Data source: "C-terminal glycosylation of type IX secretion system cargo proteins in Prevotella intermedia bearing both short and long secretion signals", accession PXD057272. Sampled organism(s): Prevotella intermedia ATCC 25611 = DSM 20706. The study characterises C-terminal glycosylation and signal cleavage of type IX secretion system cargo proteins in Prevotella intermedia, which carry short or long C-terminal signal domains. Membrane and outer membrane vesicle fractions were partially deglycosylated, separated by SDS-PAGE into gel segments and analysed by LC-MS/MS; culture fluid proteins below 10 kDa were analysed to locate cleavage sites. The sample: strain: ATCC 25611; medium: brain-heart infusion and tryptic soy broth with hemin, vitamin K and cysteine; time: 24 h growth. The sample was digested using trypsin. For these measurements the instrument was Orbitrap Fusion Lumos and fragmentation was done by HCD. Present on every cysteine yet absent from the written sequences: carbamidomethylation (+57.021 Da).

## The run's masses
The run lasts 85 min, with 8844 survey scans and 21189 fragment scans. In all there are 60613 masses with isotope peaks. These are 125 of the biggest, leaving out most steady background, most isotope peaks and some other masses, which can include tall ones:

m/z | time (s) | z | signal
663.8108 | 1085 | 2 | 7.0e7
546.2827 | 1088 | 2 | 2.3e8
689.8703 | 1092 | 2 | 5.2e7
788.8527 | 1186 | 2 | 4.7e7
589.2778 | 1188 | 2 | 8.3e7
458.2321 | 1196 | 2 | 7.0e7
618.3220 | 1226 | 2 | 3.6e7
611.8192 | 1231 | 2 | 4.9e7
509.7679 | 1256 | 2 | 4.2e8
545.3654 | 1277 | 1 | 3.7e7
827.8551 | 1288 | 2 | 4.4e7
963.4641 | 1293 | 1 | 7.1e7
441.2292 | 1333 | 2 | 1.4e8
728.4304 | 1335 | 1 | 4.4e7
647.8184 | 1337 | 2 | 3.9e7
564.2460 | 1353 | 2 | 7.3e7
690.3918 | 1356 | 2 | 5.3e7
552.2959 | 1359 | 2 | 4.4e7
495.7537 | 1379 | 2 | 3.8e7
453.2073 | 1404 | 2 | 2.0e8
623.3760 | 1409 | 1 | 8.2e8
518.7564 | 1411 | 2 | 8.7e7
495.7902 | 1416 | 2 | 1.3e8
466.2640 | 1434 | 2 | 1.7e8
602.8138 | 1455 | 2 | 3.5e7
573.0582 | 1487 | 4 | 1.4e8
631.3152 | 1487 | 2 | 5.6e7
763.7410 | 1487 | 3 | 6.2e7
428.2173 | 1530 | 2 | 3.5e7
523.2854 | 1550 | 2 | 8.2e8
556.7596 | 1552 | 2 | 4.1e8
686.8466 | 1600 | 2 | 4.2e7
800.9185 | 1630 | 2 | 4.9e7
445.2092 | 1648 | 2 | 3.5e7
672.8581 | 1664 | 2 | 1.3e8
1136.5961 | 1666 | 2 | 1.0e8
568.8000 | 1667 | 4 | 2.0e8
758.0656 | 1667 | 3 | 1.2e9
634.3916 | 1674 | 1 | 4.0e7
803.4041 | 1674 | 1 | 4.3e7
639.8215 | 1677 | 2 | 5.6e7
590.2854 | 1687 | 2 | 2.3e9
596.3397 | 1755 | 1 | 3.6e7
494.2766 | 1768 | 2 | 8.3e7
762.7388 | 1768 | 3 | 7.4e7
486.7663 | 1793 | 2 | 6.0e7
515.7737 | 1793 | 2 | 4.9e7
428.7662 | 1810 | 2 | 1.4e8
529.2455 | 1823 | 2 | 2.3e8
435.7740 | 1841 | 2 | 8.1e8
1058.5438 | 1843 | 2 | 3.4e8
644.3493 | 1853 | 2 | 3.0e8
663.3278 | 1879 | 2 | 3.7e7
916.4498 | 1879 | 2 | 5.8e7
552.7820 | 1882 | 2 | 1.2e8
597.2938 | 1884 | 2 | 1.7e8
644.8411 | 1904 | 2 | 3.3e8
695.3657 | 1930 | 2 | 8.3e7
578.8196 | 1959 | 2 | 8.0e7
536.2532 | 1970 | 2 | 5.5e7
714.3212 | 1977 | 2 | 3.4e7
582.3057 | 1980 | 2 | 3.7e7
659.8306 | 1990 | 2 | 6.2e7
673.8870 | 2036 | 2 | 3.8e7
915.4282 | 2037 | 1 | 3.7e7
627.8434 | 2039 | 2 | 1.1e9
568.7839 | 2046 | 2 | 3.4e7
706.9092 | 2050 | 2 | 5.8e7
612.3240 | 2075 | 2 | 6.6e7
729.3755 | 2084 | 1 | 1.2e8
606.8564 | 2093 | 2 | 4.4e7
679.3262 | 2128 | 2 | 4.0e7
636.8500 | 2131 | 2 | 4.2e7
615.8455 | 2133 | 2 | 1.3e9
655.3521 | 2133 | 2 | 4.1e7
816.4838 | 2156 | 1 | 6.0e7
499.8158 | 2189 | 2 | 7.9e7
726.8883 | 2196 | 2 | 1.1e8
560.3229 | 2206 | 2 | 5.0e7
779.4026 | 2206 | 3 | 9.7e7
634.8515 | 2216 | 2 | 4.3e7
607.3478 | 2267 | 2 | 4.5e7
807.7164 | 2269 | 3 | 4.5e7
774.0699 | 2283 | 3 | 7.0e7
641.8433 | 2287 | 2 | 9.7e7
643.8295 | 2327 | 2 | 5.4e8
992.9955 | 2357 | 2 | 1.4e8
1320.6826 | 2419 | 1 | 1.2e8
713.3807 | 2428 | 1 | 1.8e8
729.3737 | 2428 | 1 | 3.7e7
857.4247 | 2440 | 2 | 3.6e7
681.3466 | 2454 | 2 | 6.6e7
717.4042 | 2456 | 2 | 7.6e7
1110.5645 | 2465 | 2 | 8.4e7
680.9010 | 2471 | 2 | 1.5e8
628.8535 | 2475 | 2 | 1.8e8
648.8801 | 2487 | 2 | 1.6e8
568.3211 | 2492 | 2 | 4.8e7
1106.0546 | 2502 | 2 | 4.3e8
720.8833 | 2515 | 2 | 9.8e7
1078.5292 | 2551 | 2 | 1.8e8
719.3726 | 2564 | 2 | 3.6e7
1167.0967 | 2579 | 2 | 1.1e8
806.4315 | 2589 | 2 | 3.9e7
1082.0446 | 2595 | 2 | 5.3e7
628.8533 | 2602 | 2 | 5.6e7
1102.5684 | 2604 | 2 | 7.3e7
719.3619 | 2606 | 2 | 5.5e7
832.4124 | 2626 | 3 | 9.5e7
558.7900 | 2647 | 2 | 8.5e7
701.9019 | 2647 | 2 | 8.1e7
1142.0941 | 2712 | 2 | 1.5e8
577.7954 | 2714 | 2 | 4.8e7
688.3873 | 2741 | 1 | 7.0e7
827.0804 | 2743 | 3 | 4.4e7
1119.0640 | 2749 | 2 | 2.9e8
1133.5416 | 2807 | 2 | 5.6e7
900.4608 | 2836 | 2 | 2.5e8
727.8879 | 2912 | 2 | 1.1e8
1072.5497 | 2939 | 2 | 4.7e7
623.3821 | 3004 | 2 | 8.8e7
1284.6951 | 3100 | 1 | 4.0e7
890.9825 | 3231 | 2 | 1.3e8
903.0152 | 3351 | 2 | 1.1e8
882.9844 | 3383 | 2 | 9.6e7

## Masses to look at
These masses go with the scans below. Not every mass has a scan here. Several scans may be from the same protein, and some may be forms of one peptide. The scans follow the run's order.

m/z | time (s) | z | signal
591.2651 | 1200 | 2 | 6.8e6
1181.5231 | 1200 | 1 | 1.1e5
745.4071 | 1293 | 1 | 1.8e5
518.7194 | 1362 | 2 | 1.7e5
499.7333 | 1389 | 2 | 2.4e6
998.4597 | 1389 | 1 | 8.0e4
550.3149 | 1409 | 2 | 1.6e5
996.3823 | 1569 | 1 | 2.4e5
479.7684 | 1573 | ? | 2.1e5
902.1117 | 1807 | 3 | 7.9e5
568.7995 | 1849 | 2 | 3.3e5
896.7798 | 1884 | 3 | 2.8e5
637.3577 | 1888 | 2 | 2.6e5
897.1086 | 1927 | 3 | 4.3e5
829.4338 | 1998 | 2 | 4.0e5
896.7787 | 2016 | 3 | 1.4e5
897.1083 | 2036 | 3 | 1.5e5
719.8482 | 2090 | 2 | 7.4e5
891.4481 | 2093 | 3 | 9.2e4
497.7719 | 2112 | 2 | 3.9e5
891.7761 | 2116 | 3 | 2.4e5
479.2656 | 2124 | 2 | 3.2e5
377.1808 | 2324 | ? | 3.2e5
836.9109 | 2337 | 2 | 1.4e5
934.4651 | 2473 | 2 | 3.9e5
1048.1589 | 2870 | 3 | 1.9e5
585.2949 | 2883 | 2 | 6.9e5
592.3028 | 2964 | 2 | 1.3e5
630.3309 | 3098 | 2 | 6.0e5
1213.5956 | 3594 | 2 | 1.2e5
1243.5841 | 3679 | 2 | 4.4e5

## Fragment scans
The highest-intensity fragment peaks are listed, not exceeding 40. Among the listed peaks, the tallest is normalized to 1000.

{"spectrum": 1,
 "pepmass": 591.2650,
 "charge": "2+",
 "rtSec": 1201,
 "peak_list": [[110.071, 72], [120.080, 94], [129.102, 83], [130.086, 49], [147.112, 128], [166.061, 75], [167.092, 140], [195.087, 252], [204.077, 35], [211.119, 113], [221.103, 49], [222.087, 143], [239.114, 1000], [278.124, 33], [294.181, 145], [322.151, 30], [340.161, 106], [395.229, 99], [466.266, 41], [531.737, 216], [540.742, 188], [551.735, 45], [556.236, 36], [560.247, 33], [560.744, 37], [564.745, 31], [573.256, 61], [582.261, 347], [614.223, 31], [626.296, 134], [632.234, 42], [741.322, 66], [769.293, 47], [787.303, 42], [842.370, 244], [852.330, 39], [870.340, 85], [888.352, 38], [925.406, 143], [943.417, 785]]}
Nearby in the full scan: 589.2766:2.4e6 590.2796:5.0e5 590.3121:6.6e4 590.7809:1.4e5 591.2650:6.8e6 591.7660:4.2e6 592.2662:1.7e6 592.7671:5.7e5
Ions assigned:
147.112 y1 +K
294.181 y2 +F
395.229 y3 +T
466.266 y4 +A
626.296 y5 +C
741.322 y6 +D
842.370 y7 +T
943.417 y8 +T
540.742 y9(2+) +H
239.114 b2 +TH
340.161 b3 +T
556.236 b5 +TD
787.303 b7 +CA
888.352 b8 +T
129.102 y1-H2O
130.086 y1-NH3
925.406 y8-H2O
531.737 y9-H2O(2+)
221.103 b2-H2O
322.151 b3-H2O
769.293 b7-H2O
870.340 b8-H2O
211.119 a2
582.261 p-H2O(2+)
110.071 immonium H
120.080 immonium F
Sequence: THTTDCATFK 0.99

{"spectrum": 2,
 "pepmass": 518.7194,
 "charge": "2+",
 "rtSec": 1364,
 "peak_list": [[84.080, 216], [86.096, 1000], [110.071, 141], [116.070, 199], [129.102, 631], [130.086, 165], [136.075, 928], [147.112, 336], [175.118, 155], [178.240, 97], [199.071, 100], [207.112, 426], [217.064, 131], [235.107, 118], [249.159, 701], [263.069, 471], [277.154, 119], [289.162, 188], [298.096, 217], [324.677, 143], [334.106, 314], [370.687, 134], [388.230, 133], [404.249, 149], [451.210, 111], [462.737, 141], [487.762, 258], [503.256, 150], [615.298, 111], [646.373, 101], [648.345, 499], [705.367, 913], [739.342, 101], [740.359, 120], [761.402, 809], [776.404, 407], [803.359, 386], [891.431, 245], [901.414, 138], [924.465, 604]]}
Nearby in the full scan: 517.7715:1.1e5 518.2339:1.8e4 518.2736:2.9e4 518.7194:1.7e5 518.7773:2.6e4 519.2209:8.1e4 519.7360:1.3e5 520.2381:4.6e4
Ions assigned: -
Sequence: unassigned

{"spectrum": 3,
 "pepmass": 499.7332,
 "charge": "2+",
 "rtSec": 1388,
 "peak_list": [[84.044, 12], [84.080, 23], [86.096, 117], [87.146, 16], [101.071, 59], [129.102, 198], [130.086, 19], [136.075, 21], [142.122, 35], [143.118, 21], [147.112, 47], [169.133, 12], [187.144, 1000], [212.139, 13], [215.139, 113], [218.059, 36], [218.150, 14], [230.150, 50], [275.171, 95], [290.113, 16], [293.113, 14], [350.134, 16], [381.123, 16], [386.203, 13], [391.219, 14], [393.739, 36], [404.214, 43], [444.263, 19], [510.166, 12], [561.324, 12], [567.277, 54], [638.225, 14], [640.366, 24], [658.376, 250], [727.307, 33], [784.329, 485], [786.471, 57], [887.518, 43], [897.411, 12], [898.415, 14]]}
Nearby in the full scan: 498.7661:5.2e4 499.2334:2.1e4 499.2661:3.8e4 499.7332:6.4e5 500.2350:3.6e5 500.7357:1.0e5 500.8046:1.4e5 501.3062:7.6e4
Ions assigned:
147.112 y1 +K
218.150 y2 +A
275.171 y3 +G
404.214 y4 +E
567.277 y5 +Y
727.307 y6 +C
784.329 y7 +G
897.411 y8 +I
215.139 b2 +TI
129.102 y1-H2O
130.086 y1-NH3
386.203 y4-H2O
187.144 a2
218.059 internal-GC
293.113 internal-YE
350.134 internal-YEG
381.123 internal-GCY
510.166 internal-GCYE
84.044 immonium E-H2O
84.080 immonium K-NH3
86.096 immonium L/I
136.075 immonium Y
Sequence: TIGCYEGAK 0.99

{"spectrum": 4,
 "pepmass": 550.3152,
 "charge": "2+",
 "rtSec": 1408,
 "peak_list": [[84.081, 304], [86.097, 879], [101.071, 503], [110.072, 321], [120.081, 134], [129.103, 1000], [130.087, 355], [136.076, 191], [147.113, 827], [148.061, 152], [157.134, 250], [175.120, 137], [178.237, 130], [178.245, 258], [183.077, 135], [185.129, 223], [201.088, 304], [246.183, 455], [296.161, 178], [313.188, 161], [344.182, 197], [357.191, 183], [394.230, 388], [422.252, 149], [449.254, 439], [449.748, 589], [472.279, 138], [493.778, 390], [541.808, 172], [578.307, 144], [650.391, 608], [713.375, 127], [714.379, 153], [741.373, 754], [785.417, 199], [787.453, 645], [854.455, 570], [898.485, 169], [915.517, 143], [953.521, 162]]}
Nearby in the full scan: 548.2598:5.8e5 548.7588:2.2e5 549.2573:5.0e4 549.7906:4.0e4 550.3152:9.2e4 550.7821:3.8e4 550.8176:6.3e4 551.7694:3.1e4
Ions assigned:
147.113 y1 +K
246.183 y2 +V
650.391 y6
787.453 y7 +H
394.230 y7(2+)
915.517 y8 +Q
493.778 y9(2+) +A
185.129 b2 +LA
313.188 b3 +Q
578.307 b6 +HGA
741.373 b7 +Y
854.455 b8 +I
953.521 b9 +V
129.103 y1-H2O
130.087 y1-NH3
898.485 y8-NH3
449.748 y8-NH3(2+)
296.161 b3-NH3
157.134 a2
713.375 a7
541.808 p-NH3(2+)
84.081 immonium K-NH3
86.097 immonium L/I
101.071 immonium Q
110.072 immonium H
136.076 immonium Y
Sequence: LAQHGAYIVK 0.99

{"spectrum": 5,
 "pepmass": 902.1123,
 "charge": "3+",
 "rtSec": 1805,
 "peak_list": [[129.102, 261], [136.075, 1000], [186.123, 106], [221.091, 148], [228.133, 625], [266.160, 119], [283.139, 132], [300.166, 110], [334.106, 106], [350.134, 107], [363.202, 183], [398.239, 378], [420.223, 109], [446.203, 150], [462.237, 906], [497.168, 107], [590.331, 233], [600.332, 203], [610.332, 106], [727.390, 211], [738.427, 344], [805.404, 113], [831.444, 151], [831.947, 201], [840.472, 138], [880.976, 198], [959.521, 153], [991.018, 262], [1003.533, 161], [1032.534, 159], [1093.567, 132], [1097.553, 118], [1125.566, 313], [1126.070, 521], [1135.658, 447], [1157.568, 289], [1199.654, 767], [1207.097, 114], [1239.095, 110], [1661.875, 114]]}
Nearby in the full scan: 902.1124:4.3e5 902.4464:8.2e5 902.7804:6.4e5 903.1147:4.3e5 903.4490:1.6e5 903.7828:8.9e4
Ions assigned:
462.237 y4
590.331 y5 +K
727.390 y6 +H
840.472 y7 +L
1003.533 y8 +Y
1199.654 y10 +PV
600.332 y10(2+)
1661.875 y14
831.444 y14(2+)
880.976 y15(2+) +V
991.018 y17(2+) +GY
1157.568 y20(2+) +GEM[Oxidation]
1239.095 y21(2+) +Y
228.133 b3 +GGI
129.102 y1-H2O
398.239 y4-CH4SO
1135.658 y10-CH4SO
1125.566 y20-CH4SO(2+)
1207.097 y21-CH4SO(2+)
186.123 internal-GK
221.091 internal-YG
266.160 internal-HK
300.166 internal-NGK
334.106 internal-GEM[Oxidation]
350.134 internal-YGE
497.168 internal-YGEM[Oxidation]
610.332 internal-PVYLH
738.427 internal-PVYLHK
136.075 immonium Y
831.947 y14(2+) isotope
1126.070 y20-CH4SO(2+) isotope
Sequence: GGIYGEM[Oxidation]GYVYNGKPVYLHKPM[Oxidation]AK 0.45 or GGLYGEM[Oxidation]GYVYNGKPVYLHKPM[Oxidation]AK 0.45
These differ only by I and L, which have the same mass.

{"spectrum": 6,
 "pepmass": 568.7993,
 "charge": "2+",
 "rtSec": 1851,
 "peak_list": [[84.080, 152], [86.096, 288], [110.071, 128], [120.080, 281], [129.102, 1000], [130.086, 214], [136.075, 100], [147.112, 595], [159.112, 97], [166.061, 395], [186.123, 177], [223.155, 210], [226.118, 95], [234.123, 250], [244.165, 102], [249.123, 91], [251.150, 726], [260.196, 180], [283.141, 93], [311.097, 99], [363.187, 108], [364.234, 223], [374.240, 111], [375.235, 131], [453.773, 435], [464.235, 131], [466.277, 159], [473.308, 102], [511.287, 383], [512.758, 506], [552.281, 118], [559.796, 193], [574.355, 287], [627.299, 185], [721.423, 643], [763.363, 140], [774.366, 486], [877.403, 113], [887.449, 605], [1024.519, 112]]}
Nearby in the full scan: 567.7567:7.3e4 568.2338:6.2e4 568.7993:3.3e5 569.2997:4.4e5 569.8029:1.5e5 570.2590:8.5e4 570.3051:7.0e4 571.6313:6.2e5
Ions assigned:
147.112 y1 +K
260.196 y2 +I
374.240 y3 +N
473.308 y4 +V
574.355 y5 +T
721.423 y6 +F
453.773 y8(2+) +GK
511.287 y9(2+) +N[Deamidated]
763.363 b7
877.403 b8 +N
129.102 y1-H2O
130.086 y1-NH3
559.796 p-H2O(2+)
84.080 immonium K-NH3
86.096 immonium L/I
120.080 immonium F
Sequence: DN[Deamidated]GKFTVNIK 0.99

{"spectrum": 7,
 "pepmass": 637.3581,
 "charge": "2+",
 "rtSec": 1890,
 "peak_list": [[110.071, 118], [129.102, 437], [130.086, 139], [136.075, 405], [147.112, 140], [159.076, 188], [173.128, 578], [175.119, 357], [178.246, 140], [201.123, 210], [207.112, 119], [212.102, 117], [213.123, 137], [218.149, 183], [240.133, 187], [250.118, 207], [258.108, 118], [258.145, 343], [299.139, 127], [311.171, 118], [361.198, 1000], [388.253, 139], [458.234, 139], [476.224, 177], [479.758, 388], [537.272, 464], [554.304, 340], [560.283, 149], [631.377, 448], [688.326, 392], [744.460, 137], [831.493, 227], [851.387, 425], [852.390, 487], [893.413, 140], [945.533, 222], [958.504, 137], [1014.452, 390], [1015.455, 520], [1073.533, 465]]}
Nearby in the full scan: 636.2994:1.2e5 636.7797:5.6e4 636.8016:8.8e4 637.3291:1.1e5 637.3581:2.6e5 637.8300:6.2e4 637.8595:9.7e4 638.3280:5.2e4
Ions assigned:
147.112 y1 +K
218.149 y2 +A
388.253 y4 +GL
631.377 y7 +SGV
744.460 y8 +I
831.493 y9 +S
945.533 y10 +N
258.145 b3 +VGT
130.086 y1-NH3
201.123 y2-NH3
240.133 b3-H2O
311.171 b4-H2O
129.102 a2
Sequence: VGTANSISGVGLAK 0.99

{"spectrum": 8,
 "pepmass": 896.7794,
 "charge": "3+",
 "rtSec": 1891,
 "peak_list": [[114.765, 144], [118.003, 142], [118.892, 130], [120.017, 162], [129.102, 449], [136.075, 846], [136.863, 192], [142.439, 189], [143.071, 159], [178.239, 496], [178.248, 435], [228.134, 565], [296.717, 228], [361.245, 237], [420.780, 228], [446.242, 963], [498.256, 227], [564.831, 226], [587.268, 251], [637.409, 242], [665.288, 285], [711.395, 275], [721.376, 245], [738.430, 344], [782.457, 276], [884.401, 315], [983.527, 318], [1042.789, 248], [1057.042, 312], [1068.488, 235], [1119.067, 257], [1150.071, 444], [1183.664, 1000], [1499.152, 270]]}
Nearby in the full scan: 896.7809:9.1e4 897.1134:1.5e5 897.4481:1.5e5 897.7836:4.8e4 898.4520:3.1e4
Ions assigned:
446.242 y4
711.395 y6 +HK
1183.664 y10
228.134 b3 +GGI
129.102 y1-H2O
738.430 internal-PVYLHK
136.075 immonium Y
Sequence: GGIYGEM[Oxidation]GYVYNGKPVYLHKPMAK 0.30 or GGLYGEM[Oxidation]GYVYNGKPVYLHKPMAK 0.30 or anything else 0.40
These differ only by I and L, which have the same mass.

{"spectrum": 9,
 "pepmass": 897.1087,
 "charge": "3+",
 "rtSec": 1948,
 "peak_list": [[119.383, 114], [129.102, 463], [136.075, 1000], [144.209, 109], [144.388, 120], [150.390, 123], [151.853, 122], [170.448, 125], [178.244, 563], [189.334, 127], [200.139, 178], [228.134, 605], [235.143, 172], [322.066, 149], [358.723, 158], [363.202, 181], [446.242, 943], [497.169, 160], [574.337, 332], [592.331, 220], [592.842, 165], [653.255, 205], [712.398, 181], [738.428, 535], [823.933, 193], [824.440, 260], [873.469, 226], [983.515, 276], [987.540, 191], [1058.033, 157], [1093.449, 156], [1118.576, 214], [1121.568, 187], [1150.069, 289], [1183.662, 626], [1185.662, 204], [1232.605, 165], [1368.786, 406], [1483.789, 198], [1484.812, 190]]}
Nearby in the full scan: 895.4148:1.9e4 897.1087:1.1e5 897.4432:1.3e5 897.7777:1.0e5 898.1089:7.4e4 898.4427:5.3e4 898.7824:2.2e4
Ions assigned:
446.242 y4
574.337 y5 +K
987.540 y8 +YLH
1183.662 y10 +PV
592.331 y10(2+)
1368.786 y12 +GK
1483.789 y13 +N[Deamidated]
823.933 y14(2+) +Y
873.469 y15(2+) +V
983.515 y17(2+) +GY
1121.568 y19(2+) +EM[Oxidation]
1150.069 y20(2+) +G
228.134 b3 +GGI
129.102 y1-H2O
200.139 a3
497.169 internal-YGEM[Oxidation]
738.428 internal-PVYLHK
136.075 immonium Y
824.440 y14(2+) isotope
Sequence: GGIYGEM[Oxidation]GYVYN[Deamidated]GKPVYLHKPMAK 0.50 or GGLYGEM[Oxidation]GYVYN[Deamidated]GKPVYLHKPMAK 0.50
These differ only by I and L, which have the same mass.

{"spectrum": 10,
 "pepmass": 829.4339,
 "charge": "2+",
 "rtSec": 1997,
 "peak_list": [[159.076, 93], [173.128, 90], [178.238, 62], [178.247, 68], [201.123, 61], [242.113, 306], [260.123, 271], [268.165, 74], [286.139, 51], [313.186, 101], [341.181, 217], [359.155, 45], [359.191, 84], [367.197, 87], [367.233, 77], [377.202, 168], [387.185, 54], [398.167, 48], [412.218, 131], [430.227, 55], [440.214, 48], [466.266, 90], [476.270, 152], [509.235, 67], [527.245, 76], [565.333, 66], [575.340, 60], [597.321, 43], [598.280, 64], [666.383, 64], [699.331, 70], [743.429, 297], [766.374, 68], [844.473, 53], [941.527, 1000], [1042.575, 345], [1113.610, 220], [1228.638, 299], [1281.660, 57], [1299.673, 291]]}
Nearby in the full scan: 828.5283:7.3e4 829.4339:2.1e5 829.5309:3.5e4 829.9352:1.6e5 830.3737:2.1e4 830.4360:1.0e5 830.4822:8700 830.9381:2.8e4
Ions assigned:
377.202 y3 +TEK
476.270 y4 +V
575.340 y5 +V
743.429 y7 +PA
844.473 y8 +T
941.527 y9 +P
1042.575 y10 +T
1113.610 y11 +A
1228.638 y12 +D
1299.673 y13 +A
159.076 b2 +SA
260.123 b3 +T
359.191 b4 +V
430.227 b5 +A
1281.660 b14
242.113 b3-H2O
341.181 b4-H2O
412.218 b5-H2O
527.245 b6-H2O
598.280 b7-H2O
699.331 b8-H2O
173.128 internal-TV-CO
201.123 internal-TV
268.165 internal-PAV
286.139 internal-VAD
359.155 internal-ADAT
367.197 internal-PTPA
367.233 internal-PAVV
387.185 internal-TVAD
466.266 internal-PTPAV
565.333 internal-PTPAVV
597.321 internal-PAVVTE
Sequence: SATVADATPTPAVVTEK 0.99

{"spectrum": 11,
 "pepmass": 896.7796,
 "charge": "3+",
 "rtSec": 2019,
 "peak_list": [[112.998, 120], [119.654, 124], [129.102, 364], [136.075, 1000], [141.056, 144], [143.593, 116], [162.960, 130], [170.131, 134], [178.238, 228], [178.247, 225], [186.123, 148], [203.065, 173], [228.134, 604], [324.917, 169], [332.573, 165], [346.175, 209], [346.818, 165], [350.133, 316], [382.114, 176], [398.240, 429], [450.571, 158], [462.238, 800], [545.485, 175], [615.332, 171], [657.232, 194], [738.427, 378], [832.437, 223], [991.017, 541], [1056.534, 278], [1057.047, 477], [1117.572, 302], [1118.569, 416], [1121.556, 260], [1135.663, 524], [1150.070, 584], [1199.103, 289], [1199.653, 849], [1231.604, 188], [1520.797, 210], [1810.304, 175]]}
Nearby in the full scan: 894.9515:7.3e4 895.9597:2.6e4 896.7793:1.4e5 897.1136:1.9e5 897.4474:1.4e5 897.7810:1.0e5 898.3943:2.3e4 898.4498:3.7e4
Ions assigned:
462.238 y4
1199.653 y10
991.017 y17(2+)
1056.534 y18(2+) +M
228.134 b3 +GGI
129.102 y1-H2O
398.240 y4-CH4SO
1135.663 y10-CH4SO
350.133 internal-YGE
738.427 internal-PVYLHK
136.075 immonium Y
Sequence: GGIYGEMGYVYNGKPVYLHKPM[Oxidation]AK 0.30 or GGLYGEMGYVYNGKPVYLHKPM[Oxidation]AK 0.30 or anything else 0.40
These differ only by I and L, which have the same mass.

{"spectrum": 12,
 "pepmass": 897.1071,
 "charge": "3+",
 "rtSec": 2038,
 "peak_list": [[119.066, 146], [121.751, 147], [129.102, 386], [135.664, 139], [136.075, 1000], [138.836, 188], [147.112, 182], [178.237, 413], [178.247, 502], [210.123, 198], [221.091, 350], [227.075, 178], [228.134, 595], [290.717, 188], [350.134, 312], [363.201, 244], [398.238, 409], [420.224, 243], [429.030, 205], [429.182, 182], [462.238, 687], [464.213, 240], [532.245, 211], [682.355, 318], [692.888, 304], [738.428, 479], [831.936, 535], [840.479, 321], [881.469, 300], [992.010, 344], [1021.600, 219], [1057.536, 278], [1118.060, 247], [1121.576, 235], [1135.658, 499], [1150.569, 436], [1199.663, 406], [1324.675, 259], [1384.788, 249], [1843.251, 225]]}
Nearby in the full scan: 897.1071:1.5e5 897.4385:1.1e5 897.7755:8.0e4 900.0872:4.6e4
Ions assigned:
147.112 y1 +K
462.238 y4 +PM[Oxidation]A
840.479 y7 +LHK
1199.663 y10 +PVY
1384.788 y12 +GK
692.888 y12(2+)
831.936 y14(2+) +YN[Deamidated]
881.469 y15(2+) +V
228.134 b3 +GGI
129.102 y1-H2O
398.238 y4-CH4SO
1135.658 y10-CH4SO
210.123 b3-H2O
350.134 internal-YGE
464.213 internal-YN[Deamidated]GK
738.428 internal-PVYLHK
136.075 immonium Y
Sequence: GGIYGEMGYVYN[Deamidated]GKPVYLHKPM[Oxidation]AK 0.45 or GGLYGEMGYVYN[Deamidated]GKPVYLHKPM[Oxidation]AK 0.40 or anything else 0.15
These differ only by I and L, which have the same mass.

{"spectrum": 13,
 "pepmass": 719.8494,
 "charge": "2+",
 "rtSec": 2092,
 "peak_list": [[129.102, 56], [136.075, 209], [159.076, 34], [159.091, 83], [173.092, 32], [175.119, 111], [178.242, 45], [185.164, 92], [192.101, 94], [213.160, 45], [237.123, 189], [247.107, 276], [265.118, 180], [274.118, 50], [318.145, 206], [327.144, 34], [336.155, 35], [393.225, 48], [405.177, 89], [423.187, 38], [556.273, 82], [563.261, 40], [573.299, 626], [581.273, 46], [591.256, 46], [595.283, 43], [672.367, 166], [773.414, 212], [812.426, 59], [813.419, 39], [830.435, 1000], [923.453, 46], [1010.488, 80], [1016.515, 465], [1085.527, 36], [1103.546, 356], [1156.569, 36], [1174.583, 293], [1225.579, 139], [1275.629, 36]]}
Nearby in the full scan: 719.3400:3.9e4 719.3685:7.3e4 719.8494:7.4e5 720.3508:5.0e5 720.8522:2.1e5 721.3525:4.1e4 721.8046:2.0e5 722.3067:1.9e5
Ions assigned:
175.119 y1 +R
573.299 y5
672.367 y6 +V
773.414 y7 +T
830.435 y8 +G
1016.515 y9 +W
1103.546 y10 +S
1174.583 y11 +A
1275.629 y12 +T
265.118 b2 +YT
336.155 b3 +A
423.187 b4 +S
556.273 y5-NH3
812.426 y8-H2O
1085.527 y10-H2O
1156.569 y11-H2O
247.107 b2-H2O
318.145 b3-H2O
405.177 b4-H2O
591.256 b5-H2O
237.123 a2
159.076 internal-AS
173.092 internal-TA
274.118 internal-SW
136.075 immonium Y
159.091 immonium W
Sequence: YTASWGTVPTAER 0.99
Probably mixed in: VISGASSQLSDAFR (2+), giving b2 213.160, y3 393.225, y5 595.283, y8 923.453, y9 1010.488, y12 1225.579

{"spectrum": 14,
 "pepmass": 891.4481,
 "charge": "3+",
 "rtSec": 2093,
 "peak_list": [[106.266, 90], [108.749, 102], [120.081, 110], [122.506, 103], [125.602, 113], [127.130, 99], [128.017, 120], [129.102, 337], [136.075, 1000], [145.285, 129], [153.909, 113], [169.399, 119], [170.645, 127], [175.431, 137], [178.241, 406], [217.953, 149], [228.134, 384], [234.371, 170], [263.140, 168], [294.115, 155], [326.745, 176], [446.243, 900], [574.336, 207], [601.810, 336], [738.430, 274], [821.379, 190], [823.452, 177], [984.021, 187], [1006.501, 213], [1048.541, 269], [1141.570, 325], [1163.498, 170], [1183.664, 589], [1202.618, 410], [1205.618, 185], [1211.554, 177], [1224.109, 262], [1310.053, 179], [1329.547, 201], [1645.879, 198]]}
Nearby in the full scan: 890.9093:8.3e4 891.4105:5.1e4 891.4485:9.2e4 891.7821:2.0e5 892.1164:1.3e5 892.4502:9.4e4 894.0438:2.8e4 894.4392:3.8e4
Ions assigned:
446.243 y4
574.336 y5 +K
1183.664 y10
1645.879 y14
823.452 y14(2+)
1048.541 y18(2+)
1141.570 y20(2+) +GE
228.134 b3 +GGI
129.102 y1-H2O
263.140 internal-YV
738.430 internal-PVYLHK
136.075 immonium Y
Sequence: GGIYGEMGYVYNGKPVYLHKPMAK 0.45 or GGLYGEMGYVYNGKPVYLHKPMAK 0.45
These differ only by I and L, which have the same mass.

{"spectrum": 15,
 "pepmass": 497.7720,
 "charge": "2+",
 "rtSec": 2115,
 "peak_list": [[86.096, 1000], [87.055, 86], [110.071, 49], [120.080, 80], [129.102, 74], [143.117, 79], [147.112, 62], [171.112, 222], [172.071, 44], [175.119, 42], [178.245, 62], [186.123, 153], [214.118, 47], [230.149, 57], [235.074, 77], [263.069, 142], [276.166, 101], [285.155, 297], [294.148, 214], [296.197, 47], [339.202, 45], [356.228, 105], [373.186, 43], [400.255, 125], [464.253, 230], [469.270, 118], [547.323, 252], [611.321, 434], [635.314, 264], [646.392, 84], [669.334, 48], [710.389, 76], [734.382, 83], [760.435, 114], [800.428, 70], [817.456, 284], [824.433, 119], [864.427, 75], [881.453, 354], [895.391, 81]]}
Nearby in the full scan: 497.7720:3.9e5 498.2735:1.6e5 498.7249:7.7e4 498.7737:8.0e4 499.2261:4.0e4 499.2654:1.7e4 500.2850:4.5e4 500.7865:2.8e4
Ions assigned:
147.112 y1 +K
294.148 y2 +M[Oxidation]
464.253 y4 +GI
611.321 y5 +F
710.389 y6 +V
824.433 y7 +N
881.453 y8 +G
171.112 b2 +IG
285.155 b3 +N
129.102 y1-H2O
230.149 y2-CH4SO
400.255 y4-CH4SO
547.323 y5-CH4SO
646.392 y6-CH4SO
760.435 y7-CH4SO
817.456 y8-CH4SO
864.427 y8-NH3
143.117 a2
172.071 internal-GN
186.123 internal-NV-CO
214.118 internal-NV
86.096 immonium L/I
87.055 immonium N
120.080 immonium F
Sequence: IGNVFGIM[Oxidation]K 0.99

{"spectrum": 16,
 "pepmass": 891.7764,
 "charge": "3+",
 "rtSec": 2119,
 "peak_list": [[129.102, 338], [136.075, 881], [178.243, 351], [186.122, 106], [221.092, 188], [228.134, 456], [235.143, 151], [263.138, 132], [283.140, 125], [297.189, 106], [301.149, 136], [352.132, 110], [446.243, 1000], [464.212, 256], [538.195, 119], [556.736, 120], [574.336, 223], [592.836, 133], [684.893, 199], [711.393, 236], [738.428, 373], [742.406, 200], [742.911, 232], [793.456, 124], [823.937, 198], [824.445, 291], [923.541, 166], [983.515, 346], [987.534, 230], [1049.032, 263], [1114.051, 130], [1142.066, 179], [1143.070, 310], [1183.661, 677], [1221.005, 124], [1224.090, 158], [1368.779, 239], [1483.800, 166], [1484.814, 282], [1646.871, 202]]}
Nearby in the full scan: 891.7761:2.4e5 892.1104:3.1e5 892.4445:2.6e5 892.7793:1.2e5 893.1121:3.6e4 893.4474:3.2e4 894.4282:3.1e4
Ions assigned:
446.243 y4
574.336 y5 +K
711.393 y6 +H
987.534 y8 +YL
1183.661 y10 +PV
1368.779 y12 +GK
684.893 y12(2+)
1483.800 y13 +N[Deamidated]
742.406 y13(2+)
1646.871 y14 +Y
823.937 y14(2+)
983.515 y17(2+) +GYV
1049.032 y18(2+) +M
1142.066 y20(2+) +GE
228.134 b3 +GGI
129.102 y1-H2O
186.122 internal-GK
221.092 internal-YG
235.143 internal-YV-CO
263.138 internal-YV
301.149 internal-N[Deamidated]GK
352.132 internal-MGY
464.212 internal-YN[Deamidated]GK
738.428 internal-PVYLHK
136.075 immonium Y
742.911 y13(2+) isotope
824.445 y14(2+) isotope
1484.814 y13 isotope
Sequence: GGIYGEMGYVYN[Deamidated]GKPVYLHKPMAK 0.50 or GGLYGEMGYVYN[Deamidated]GKPVYLHKPMAK 0.50
These differ only by I and L, which have the same mass.

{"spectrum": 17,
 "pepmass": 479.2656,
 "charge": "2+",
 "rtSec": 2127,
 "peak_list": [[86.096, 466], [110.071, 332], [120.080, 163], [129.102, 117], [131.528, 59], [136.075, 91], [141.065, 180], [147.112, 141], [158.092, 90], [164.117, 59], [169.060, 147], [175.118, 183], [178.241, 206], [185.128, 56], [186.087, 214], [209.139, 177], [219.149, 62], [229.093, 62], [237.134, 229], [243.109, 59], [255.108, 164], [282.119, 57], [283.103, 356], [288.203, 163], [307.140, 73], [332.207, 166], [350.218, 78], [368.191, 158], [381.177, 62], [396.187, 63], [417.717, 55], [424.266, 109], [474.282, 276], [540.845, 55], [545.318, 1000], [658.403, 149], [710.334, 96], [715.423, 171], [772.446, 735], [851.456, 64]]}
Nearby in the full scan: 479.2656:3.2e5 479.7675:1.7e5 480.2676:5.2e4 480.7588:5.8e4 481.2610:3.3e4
Ions assigned:
175.118 y1 +R
288.203 y2 +I
474.282 y3 +W
545.318 y4 +A
658.403 y5 +I
715.423 y6 +G
772.446 y7 +G
186.087 b2 +AN
243.109 b3 +G
169.060 b2-NH3
282.119 b4-H2O
283.103 b4-NH3
396.187 b5-NH3
158.092 a2
185.128 internal-IA
229.093 internal-NGG
86.096 immonium L/I
Sequence: ANGGIAWIR 0.99

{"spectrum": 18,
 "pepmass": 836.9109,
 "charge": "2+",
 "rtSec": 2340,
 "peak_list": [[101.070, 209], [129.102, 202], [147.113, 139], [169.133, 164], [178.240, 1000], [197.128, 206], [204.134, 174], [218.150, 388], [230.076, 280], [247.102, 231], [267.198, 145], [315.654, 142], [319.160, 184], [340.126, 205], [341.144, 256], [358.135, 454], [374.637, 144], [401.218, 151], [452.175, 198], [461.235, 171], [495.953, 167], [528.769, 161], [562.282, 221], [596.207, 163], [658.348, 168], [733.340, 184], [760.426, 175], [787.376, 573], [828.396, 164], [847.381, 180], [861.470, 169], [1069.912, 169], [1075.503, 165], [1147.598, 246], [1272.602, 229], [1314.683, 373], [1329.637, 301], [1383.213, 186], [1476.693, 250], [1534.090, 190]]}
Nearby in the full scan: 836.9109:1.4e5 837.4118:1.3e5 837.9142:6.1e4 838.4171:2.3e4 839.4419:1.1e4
Ions assigned:
147.113 y1 +K
218.150 y2 +A
733.340 y7
847.381 y8 +N
1272.602 y12
1329.637 y13 +G
1476.693 y14 +F
787.376 y15(2+) +P
197.128 b2 +VP
401.218 b4 +FG
129.102 y1-H2O
169.133 a2
828.396 p-NH3(2+)
Sequence: VPFGPTNLNGEVDDAK 0.99

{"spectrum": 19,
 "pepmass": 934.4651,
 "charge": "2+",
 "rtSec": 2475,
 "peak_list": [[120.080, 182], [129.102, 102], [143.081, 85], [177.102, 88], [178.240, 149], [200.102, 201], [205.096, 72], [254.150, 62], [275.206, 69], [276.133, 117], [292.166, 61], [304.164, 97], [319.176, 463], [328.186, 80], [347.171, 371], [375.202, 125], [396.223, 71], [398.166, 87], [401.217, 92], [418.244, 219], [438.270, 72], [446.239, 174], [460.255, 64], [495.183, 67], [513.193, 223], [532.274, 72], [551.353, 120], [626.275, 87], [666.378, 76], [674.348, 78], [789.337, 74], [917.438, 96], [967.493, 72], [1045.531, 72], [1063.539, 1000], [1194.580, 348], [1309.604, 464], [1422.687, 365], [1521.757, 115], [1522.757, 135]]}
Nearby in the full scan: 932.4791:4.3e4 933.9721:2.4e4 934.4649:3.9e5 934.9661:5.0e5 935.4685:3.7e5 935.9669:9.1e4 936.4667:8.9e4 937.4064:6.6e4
Ions assigned:
275.206 y2 +KK
438.270 y3 +Y
551.353 y4 +I
666.378 y5 +D
1063.539 y9
532.274 y9(2+)
1194.580 y10 +M
1309.604 y11 +D
1422.687 y12 +L
1521.757 y13 +V
143.081 b2 +AA
200.102 b3 +G
347.171 b4 +F
446.239 b5 +V
674.348 b7 +LD
129.102 y1-H2O
1045.531 y9-H2O
319.176 a4
418.244 a5
177.102 internal-GF-CO
205.096 internal-GF
276.133 internal-AGF
292.166 internal-YK
304.164 internal-GFV
328.186 internal-VLD
375.202 internal-AGFV
398.166 internal-PGNE
513.193 internal-PGNED
626.275 internal-PGNEDI
120.080 immonium F
1522.757 y13 isotope
Sequence: AAGFVLDMPGNEDIYKK 0.99

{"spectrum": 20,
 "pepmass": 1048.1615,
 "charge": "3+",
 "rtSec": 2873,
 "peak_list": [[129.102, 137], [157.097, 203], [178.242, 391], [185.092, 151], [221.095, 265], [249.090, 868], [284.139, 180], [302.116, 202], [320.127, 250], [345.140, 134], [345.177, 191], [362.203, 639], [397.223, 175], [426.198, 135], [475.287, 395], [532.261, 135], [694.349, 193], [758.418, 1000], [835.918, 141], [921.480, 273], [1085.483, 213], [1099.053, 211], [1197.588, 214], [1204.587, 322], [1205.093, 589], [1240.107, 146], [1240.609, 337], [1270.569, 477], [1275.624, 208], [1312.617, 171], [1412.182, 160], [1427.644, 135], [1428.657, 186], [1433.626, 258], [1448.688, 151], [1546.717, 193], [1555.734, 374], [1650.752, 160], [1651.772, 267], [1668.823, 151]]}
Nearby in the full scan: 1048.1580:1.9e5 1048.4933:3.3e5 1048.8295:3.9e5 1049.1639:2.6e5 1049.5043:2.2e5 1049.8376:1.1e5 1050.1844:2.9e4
Ions assigned:
362.203 y3 +NTK
475.287 y4 +I
758.418 y6 +PW
921.480 y7 +Y
1197.588 y9 +FE
1312.617 y10 +D
1427.644 y11 +D
1555.734 y12 +K
1668.823 y13 +I
1204.587 y20(2+)
1240.107 y21(2+) +A
1275.624 y22(2+) +A
1412.182 y25(2+) +GSE
249.090 b2 +M[Oxidation]T
320.127 b3 +A
129.102 y1-H2O
345.177 y3-NH3
185.092 b2-CH4SO
302.116 b3-H2O
221.095 a2
284.139 internal-PW
345.140 internal-AGSE
397.223 internal-PWI
426.198 internal-PDVN
1205.093 y20(2+) isotope
1240.609 y21(2+) isotope
1428.657 y11 isotope
Sequence: M[Oxidation]TAGSEAAPDVNNSLIKDDFEYPWINTK 0.99

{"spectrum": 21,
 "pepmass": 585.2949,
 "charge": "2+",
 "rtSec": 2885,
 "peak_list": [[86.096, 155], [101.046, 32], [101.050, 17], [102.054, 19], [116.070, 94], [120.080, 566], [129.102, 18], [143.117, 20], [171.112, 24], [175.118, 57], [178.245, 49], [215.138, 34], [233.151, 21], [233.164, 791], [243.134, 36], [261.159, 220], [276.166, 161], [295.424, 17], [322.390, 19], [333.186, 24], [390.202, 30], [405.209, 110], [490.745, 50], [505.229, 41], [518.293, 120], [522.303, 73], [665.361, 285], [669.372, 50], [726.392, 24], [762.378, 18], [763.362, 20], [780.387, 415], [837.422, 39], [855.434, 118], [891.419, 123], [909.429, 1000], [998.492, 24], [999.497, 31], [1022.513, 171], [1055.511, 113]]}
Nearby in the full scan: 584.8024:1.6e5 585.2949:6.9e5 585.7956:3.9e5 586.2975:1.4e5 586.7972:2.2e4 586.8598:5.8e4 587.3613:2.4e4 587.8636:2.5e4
Ions assigned:
175.118 y1 +R
276.166 y2 +T
405.209 y3 +E
518.293 y4 +L
665.361 y5 +F
333.186 y5(2+)
780.387 y6 +D
909.429 y7 +E
1022.513 y8 +L
261.159 b2 +FL
390.202 b3 +E
505.229 b4 +D
762.378 y6-H2O
763.362 y6-NH3
891.419 y7-H2O
233.164 a2
215.138 internal-LE-CO
243.134 internal-LE
86.096 immonium L/I
102.054 immonium E
120.080 immonium F
Sequence: FLEDFLETR 0.99

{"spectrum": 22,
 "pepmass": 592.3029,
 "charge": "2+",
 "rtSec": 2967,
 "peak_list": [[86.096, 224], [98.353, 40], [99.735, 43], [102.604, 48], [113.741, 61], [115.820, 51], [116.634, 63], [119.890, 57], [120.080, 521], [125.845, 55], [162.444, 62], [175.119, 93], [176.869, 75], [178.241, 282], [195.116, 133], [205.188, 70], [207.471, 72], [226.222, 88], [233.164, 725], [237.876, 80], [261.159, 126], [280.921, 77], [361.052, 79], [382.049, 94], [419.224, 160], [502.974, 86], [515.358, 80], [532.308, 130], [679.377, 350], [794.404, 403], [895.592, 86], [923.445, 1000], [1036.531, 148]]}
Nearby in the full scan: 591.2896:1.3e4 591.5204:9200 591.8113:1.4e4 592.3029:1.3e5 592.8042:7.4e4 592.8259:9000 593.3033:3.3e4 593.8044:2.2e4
Compared with scan 21, the neutral mass is about 14.02 Da heavier. Recurring here: scan 21's b2 and y1. Moved by the same mass: that scan's y3 to 419.224, y4 to 532.308, y5 to 679.377, y6 to 794.404, y7 to 923.445.
Ions assigned:
175.119 y1 +R
419.224 y3 +E[Methyl]T
532.308 y4 +L
679.377 y5 +F
794.404 y6 +D
923.445 y7 +E
1036.531 y8 +L
261.159 b2 +FL
233.164 a2
86.096 immonium L/I
120.080 immonium F
Sequence: FLEDFLE[Methyl]TR 0.90

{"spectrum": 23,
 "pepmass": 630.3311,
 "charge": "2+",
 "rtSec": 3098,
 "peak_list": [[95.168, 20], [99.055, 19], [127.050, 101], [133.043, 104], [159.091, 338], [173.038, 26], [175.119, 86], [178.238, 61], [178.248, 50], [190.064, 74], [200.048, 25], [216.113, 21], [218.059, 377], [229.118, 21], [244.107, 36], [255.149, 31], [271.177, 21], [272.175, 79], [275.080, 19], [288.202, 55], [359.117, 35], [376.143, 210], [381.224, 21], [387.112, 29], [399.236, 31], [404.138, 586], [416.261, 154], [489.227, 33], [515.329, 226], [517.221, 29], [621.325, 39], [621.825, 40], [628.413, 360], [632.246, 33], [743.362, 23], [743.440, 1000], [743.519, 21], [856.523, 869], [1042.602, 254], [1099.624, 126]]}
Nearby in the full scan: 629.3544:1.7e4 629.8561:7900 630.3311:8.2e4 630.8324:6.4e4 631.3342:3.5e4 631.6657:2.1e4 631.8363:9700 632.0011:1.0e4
Ions assigned:
175.119 y1 +R
288.202 y2 +L
416.261 y3 +Q
515.329 y4 +V
628.413 y5 +L
743.440 y6 +D
856.523 y7 +I
1042.602 y8 +W
1099.624 y9 +G
218.059 b2 +CG
404.138 b3 +W
517.221 b4 +I
632.246 b5 +D
271.177 y2-NH3
399.236 y3-NH3
200.048 b2-H2O
133.043 a1
190.064 a2
376.143 a3
489.227 a4
621.325 p-H2O(2+)
216.113 internal-GW-CO
229.118 internal-ID
244.107 internal-GW
159.091 immonium W
621.825 p-H2O(2+) isotope
Sequence: CGWIDLVQLR 0.99

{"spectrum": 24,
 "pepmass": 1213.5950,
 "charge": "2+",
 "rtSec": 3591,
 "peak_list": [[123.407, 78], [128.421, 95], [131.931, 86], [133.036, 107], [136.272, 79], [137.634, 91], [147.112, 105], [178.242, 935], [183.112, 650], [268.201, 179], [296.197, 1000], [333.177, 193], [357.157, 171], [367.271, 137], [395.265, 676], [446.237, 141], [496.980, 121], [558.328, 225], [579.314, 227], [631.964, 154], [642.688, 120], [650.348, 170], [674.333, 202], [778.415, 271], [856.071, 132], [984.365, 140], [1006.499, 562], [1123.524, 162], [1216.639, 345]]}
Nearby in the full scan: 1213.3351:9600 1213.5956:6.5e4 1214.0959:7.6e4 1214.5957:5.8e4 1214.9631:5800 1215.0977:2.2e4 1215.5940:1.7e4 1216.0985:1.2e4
Ions assigned:
147.112 y1 +K
333.177 y3 +DA
579.314 y5 +FV
650.348 y6 +A
1006.499 y9 +PMQ
1216.639 y11 +PL
183.112 b2 +[Delta:H(2)C(2)]-VG
296.197 b3 +I
395.265 b4 +V
558.328 b5 +Y
778.415 b7 +GY
1123.524 b10 +ANC
268.201 a3
367.271 a4
357.157 internal-PMQ
446.237 internal-QAFV
674.333 internal-PMQAFV
Sequence: [Delta:H(2)C(2)]-VGIVYGYANCSPLPMQAFVDAK 0.90

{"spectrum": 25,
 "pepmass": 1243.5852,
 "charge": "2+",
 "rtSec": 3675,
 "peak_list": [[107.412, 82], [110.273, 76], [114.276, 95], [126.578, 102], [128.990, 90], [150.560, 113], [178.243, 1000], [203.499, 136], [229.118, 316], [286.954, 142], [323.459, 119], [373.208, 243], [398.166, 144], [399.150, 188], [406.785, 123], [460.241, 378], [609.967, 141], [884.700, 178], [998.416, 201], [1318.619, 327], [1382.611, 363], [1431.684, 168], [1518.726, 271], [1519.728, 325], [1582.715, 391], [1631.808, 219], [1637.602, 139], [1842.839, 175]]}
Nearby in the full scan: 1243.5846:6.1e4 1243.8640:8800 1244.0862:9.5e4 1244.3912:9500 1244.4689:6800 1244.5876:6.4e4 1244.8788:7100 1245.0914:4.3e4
Ions assigned:
373.208 y3 +PEK
460.241 y4 +S
998.416 y8
1382.611 y12
1582.715 y14 +SI
229.118 b2 +VE
1318.619 y12-CH4SO
1518.726 y14-CH4SO
1631.808 y15-CH4SO
1519.728 y14-CH4SO isotope
Sequence: VEANTEFISIAEAIDM[Oxidation]FESPEK 0.90

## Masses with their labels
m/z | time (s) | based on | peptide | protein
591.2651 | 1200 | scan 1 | THTTDCATFK | L-asparaginase 2 (A0A2M8M9Q8)
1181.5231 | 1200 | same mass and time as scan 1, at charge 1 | THTTDCATFK | L-asparaginase 2 (A0A2M8M9Q8)
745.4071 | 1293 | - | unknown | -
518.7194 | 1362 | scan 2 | unknown | -
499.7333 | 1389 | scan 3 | TIGCYEGAK | Lipoprotein (A0A2M8MB73)
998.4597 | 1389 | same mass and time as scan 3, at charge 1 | TIGCYEGAK | Lipoprotein (A0A2M8MB73)
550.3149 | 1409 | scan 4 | LAQHGAYIVK | Uncharacterized protein (A0A2D3LHS0)
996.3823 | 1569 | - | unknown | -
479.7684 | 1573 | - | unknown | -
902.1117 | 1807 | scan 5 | GGIYGEM[Oxidation]GYVYNGKPVYLHKPM[Oxidation]AK (I or L uncertain) | L-asparaginase 2 (A0A2M8M9Q8)
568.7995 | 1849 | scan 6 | DN[Deamidated]GKFTVNIK | Uncharacterized protein (A0A2D3LHS0)
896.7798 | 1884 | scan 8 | GGIYGEM[Oxidation]GYVYNGKPVYLHKPMAK (only a guess) | L-asparaginase 2 (A0A2M8M9Q8), if the peptide is right
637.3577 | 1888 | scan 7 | VGTANSISGVGLAK | Uncharacterized protein (A0A2D3LHS0)
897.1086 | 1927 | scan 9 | GGIYGEM[Oxidation]GYVYN[Deamidated]GKPVYLHKPMAK (I or L uncertain) | L-asparaginase 2 (A0A2M8M9Q8)
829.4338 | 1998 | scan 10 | SATVADATPTPAVVTEK | Lipoprotein (A0A2M8MB73)
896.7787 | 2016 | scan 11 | GGIYGEMGYVYNGKPVYLHKPM[Oxidation]AK (only a guess) | L-asparaginase 2 (A0A2M8M9Q8), if the peptide is right
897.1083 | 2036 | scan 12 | GGIYGEMGYVYN[Deamidated]GKPVYLHKPM[Oxidation]AK (I or L uncertain) | L-asparaginase 2 (A0A2M8M9Q8)
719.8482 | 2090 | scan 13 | YTASWGTVPTAER | Uncharacterized protein (A0A2D3LHS0)
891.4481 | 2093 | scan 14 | GGIYGEMGYVYNGKPVYLHKPMAK (I or L uncertain) | L-asparaginase 2 (A0A2M8M9Q8)
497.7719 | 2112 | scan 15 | IGNVFGIM[Oxidation]K | purA
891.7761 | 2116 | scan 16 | GGIYGEMGYVYN[Deamidated]GKPVYLHKPMAK (I or L uncertain) | L-asparaginase 2 (A0A2M8M9Q8)
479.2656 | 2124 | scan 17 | ANGGIAWIR | a variant or close relative of Uncharacterized protein (A0A2D3LHS0)
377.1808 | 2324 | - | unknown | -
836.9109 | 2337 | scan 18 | VPFGPTNLNGEVDDAK | L-asparaginase 2 (A0A2M8M9Q8)
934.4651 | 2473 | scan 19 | AAGFVLDMPGNEDIYKK | Lipoprotein (A0A2M8MB73)
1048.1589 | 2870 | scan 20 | M[Oxidation]TAGSEAAPDVNNSLIKDDFEYPWINTK | Uncharacterized protein (A0A2D3LHS0)
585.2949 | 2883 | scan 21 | FLEDFLETR | purA
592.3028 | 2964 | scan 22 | FLEDFLE[Methyl]TR | purA
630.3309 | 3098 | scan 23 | CGWIDLVQLR | purA
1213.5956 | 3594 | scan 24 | [Delta:H(2)C(2)]-VGIVYGYANCSPLPMQAFVDAK | a variant or close relative of L-asparaginase 2 (A0A2M8M9Q8)
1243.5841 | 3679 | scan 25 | VEANTEFISIAEAIDM[Oxidation]FESPEK | Lipoprotein (A0A2M8MB73)

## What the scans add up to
- Scans 1, 5, 9, 12, 14, 16, 18 and 24: 4 peptides of L-asparaginase 2 (CUB97_06710, A0A2M8M9Q8) or of its close relatives. Scans 8 and 11 may belong here too.
- Scans 3, 10, 19 and 25: 4 peptides of Lipoprotein (CUB97_04095, A0A2M8MB73). These scans cover residues 27-65, 149-165 and 169-177 of its 182 residues.
- Scans 4, 6, 7, 13, 17 and 20: 6 peptides of Uncharacterized protein (CTM46_00960, A0A2D3LHS0) or of its close relatives.
- Scans 15, 21, 22 and 23: 3 peptides of Adenylosuccinate synthetase (purA, A0A246ETP6). These scans cover residues 261-269, 309-318 and 400-408 of its 425 residues.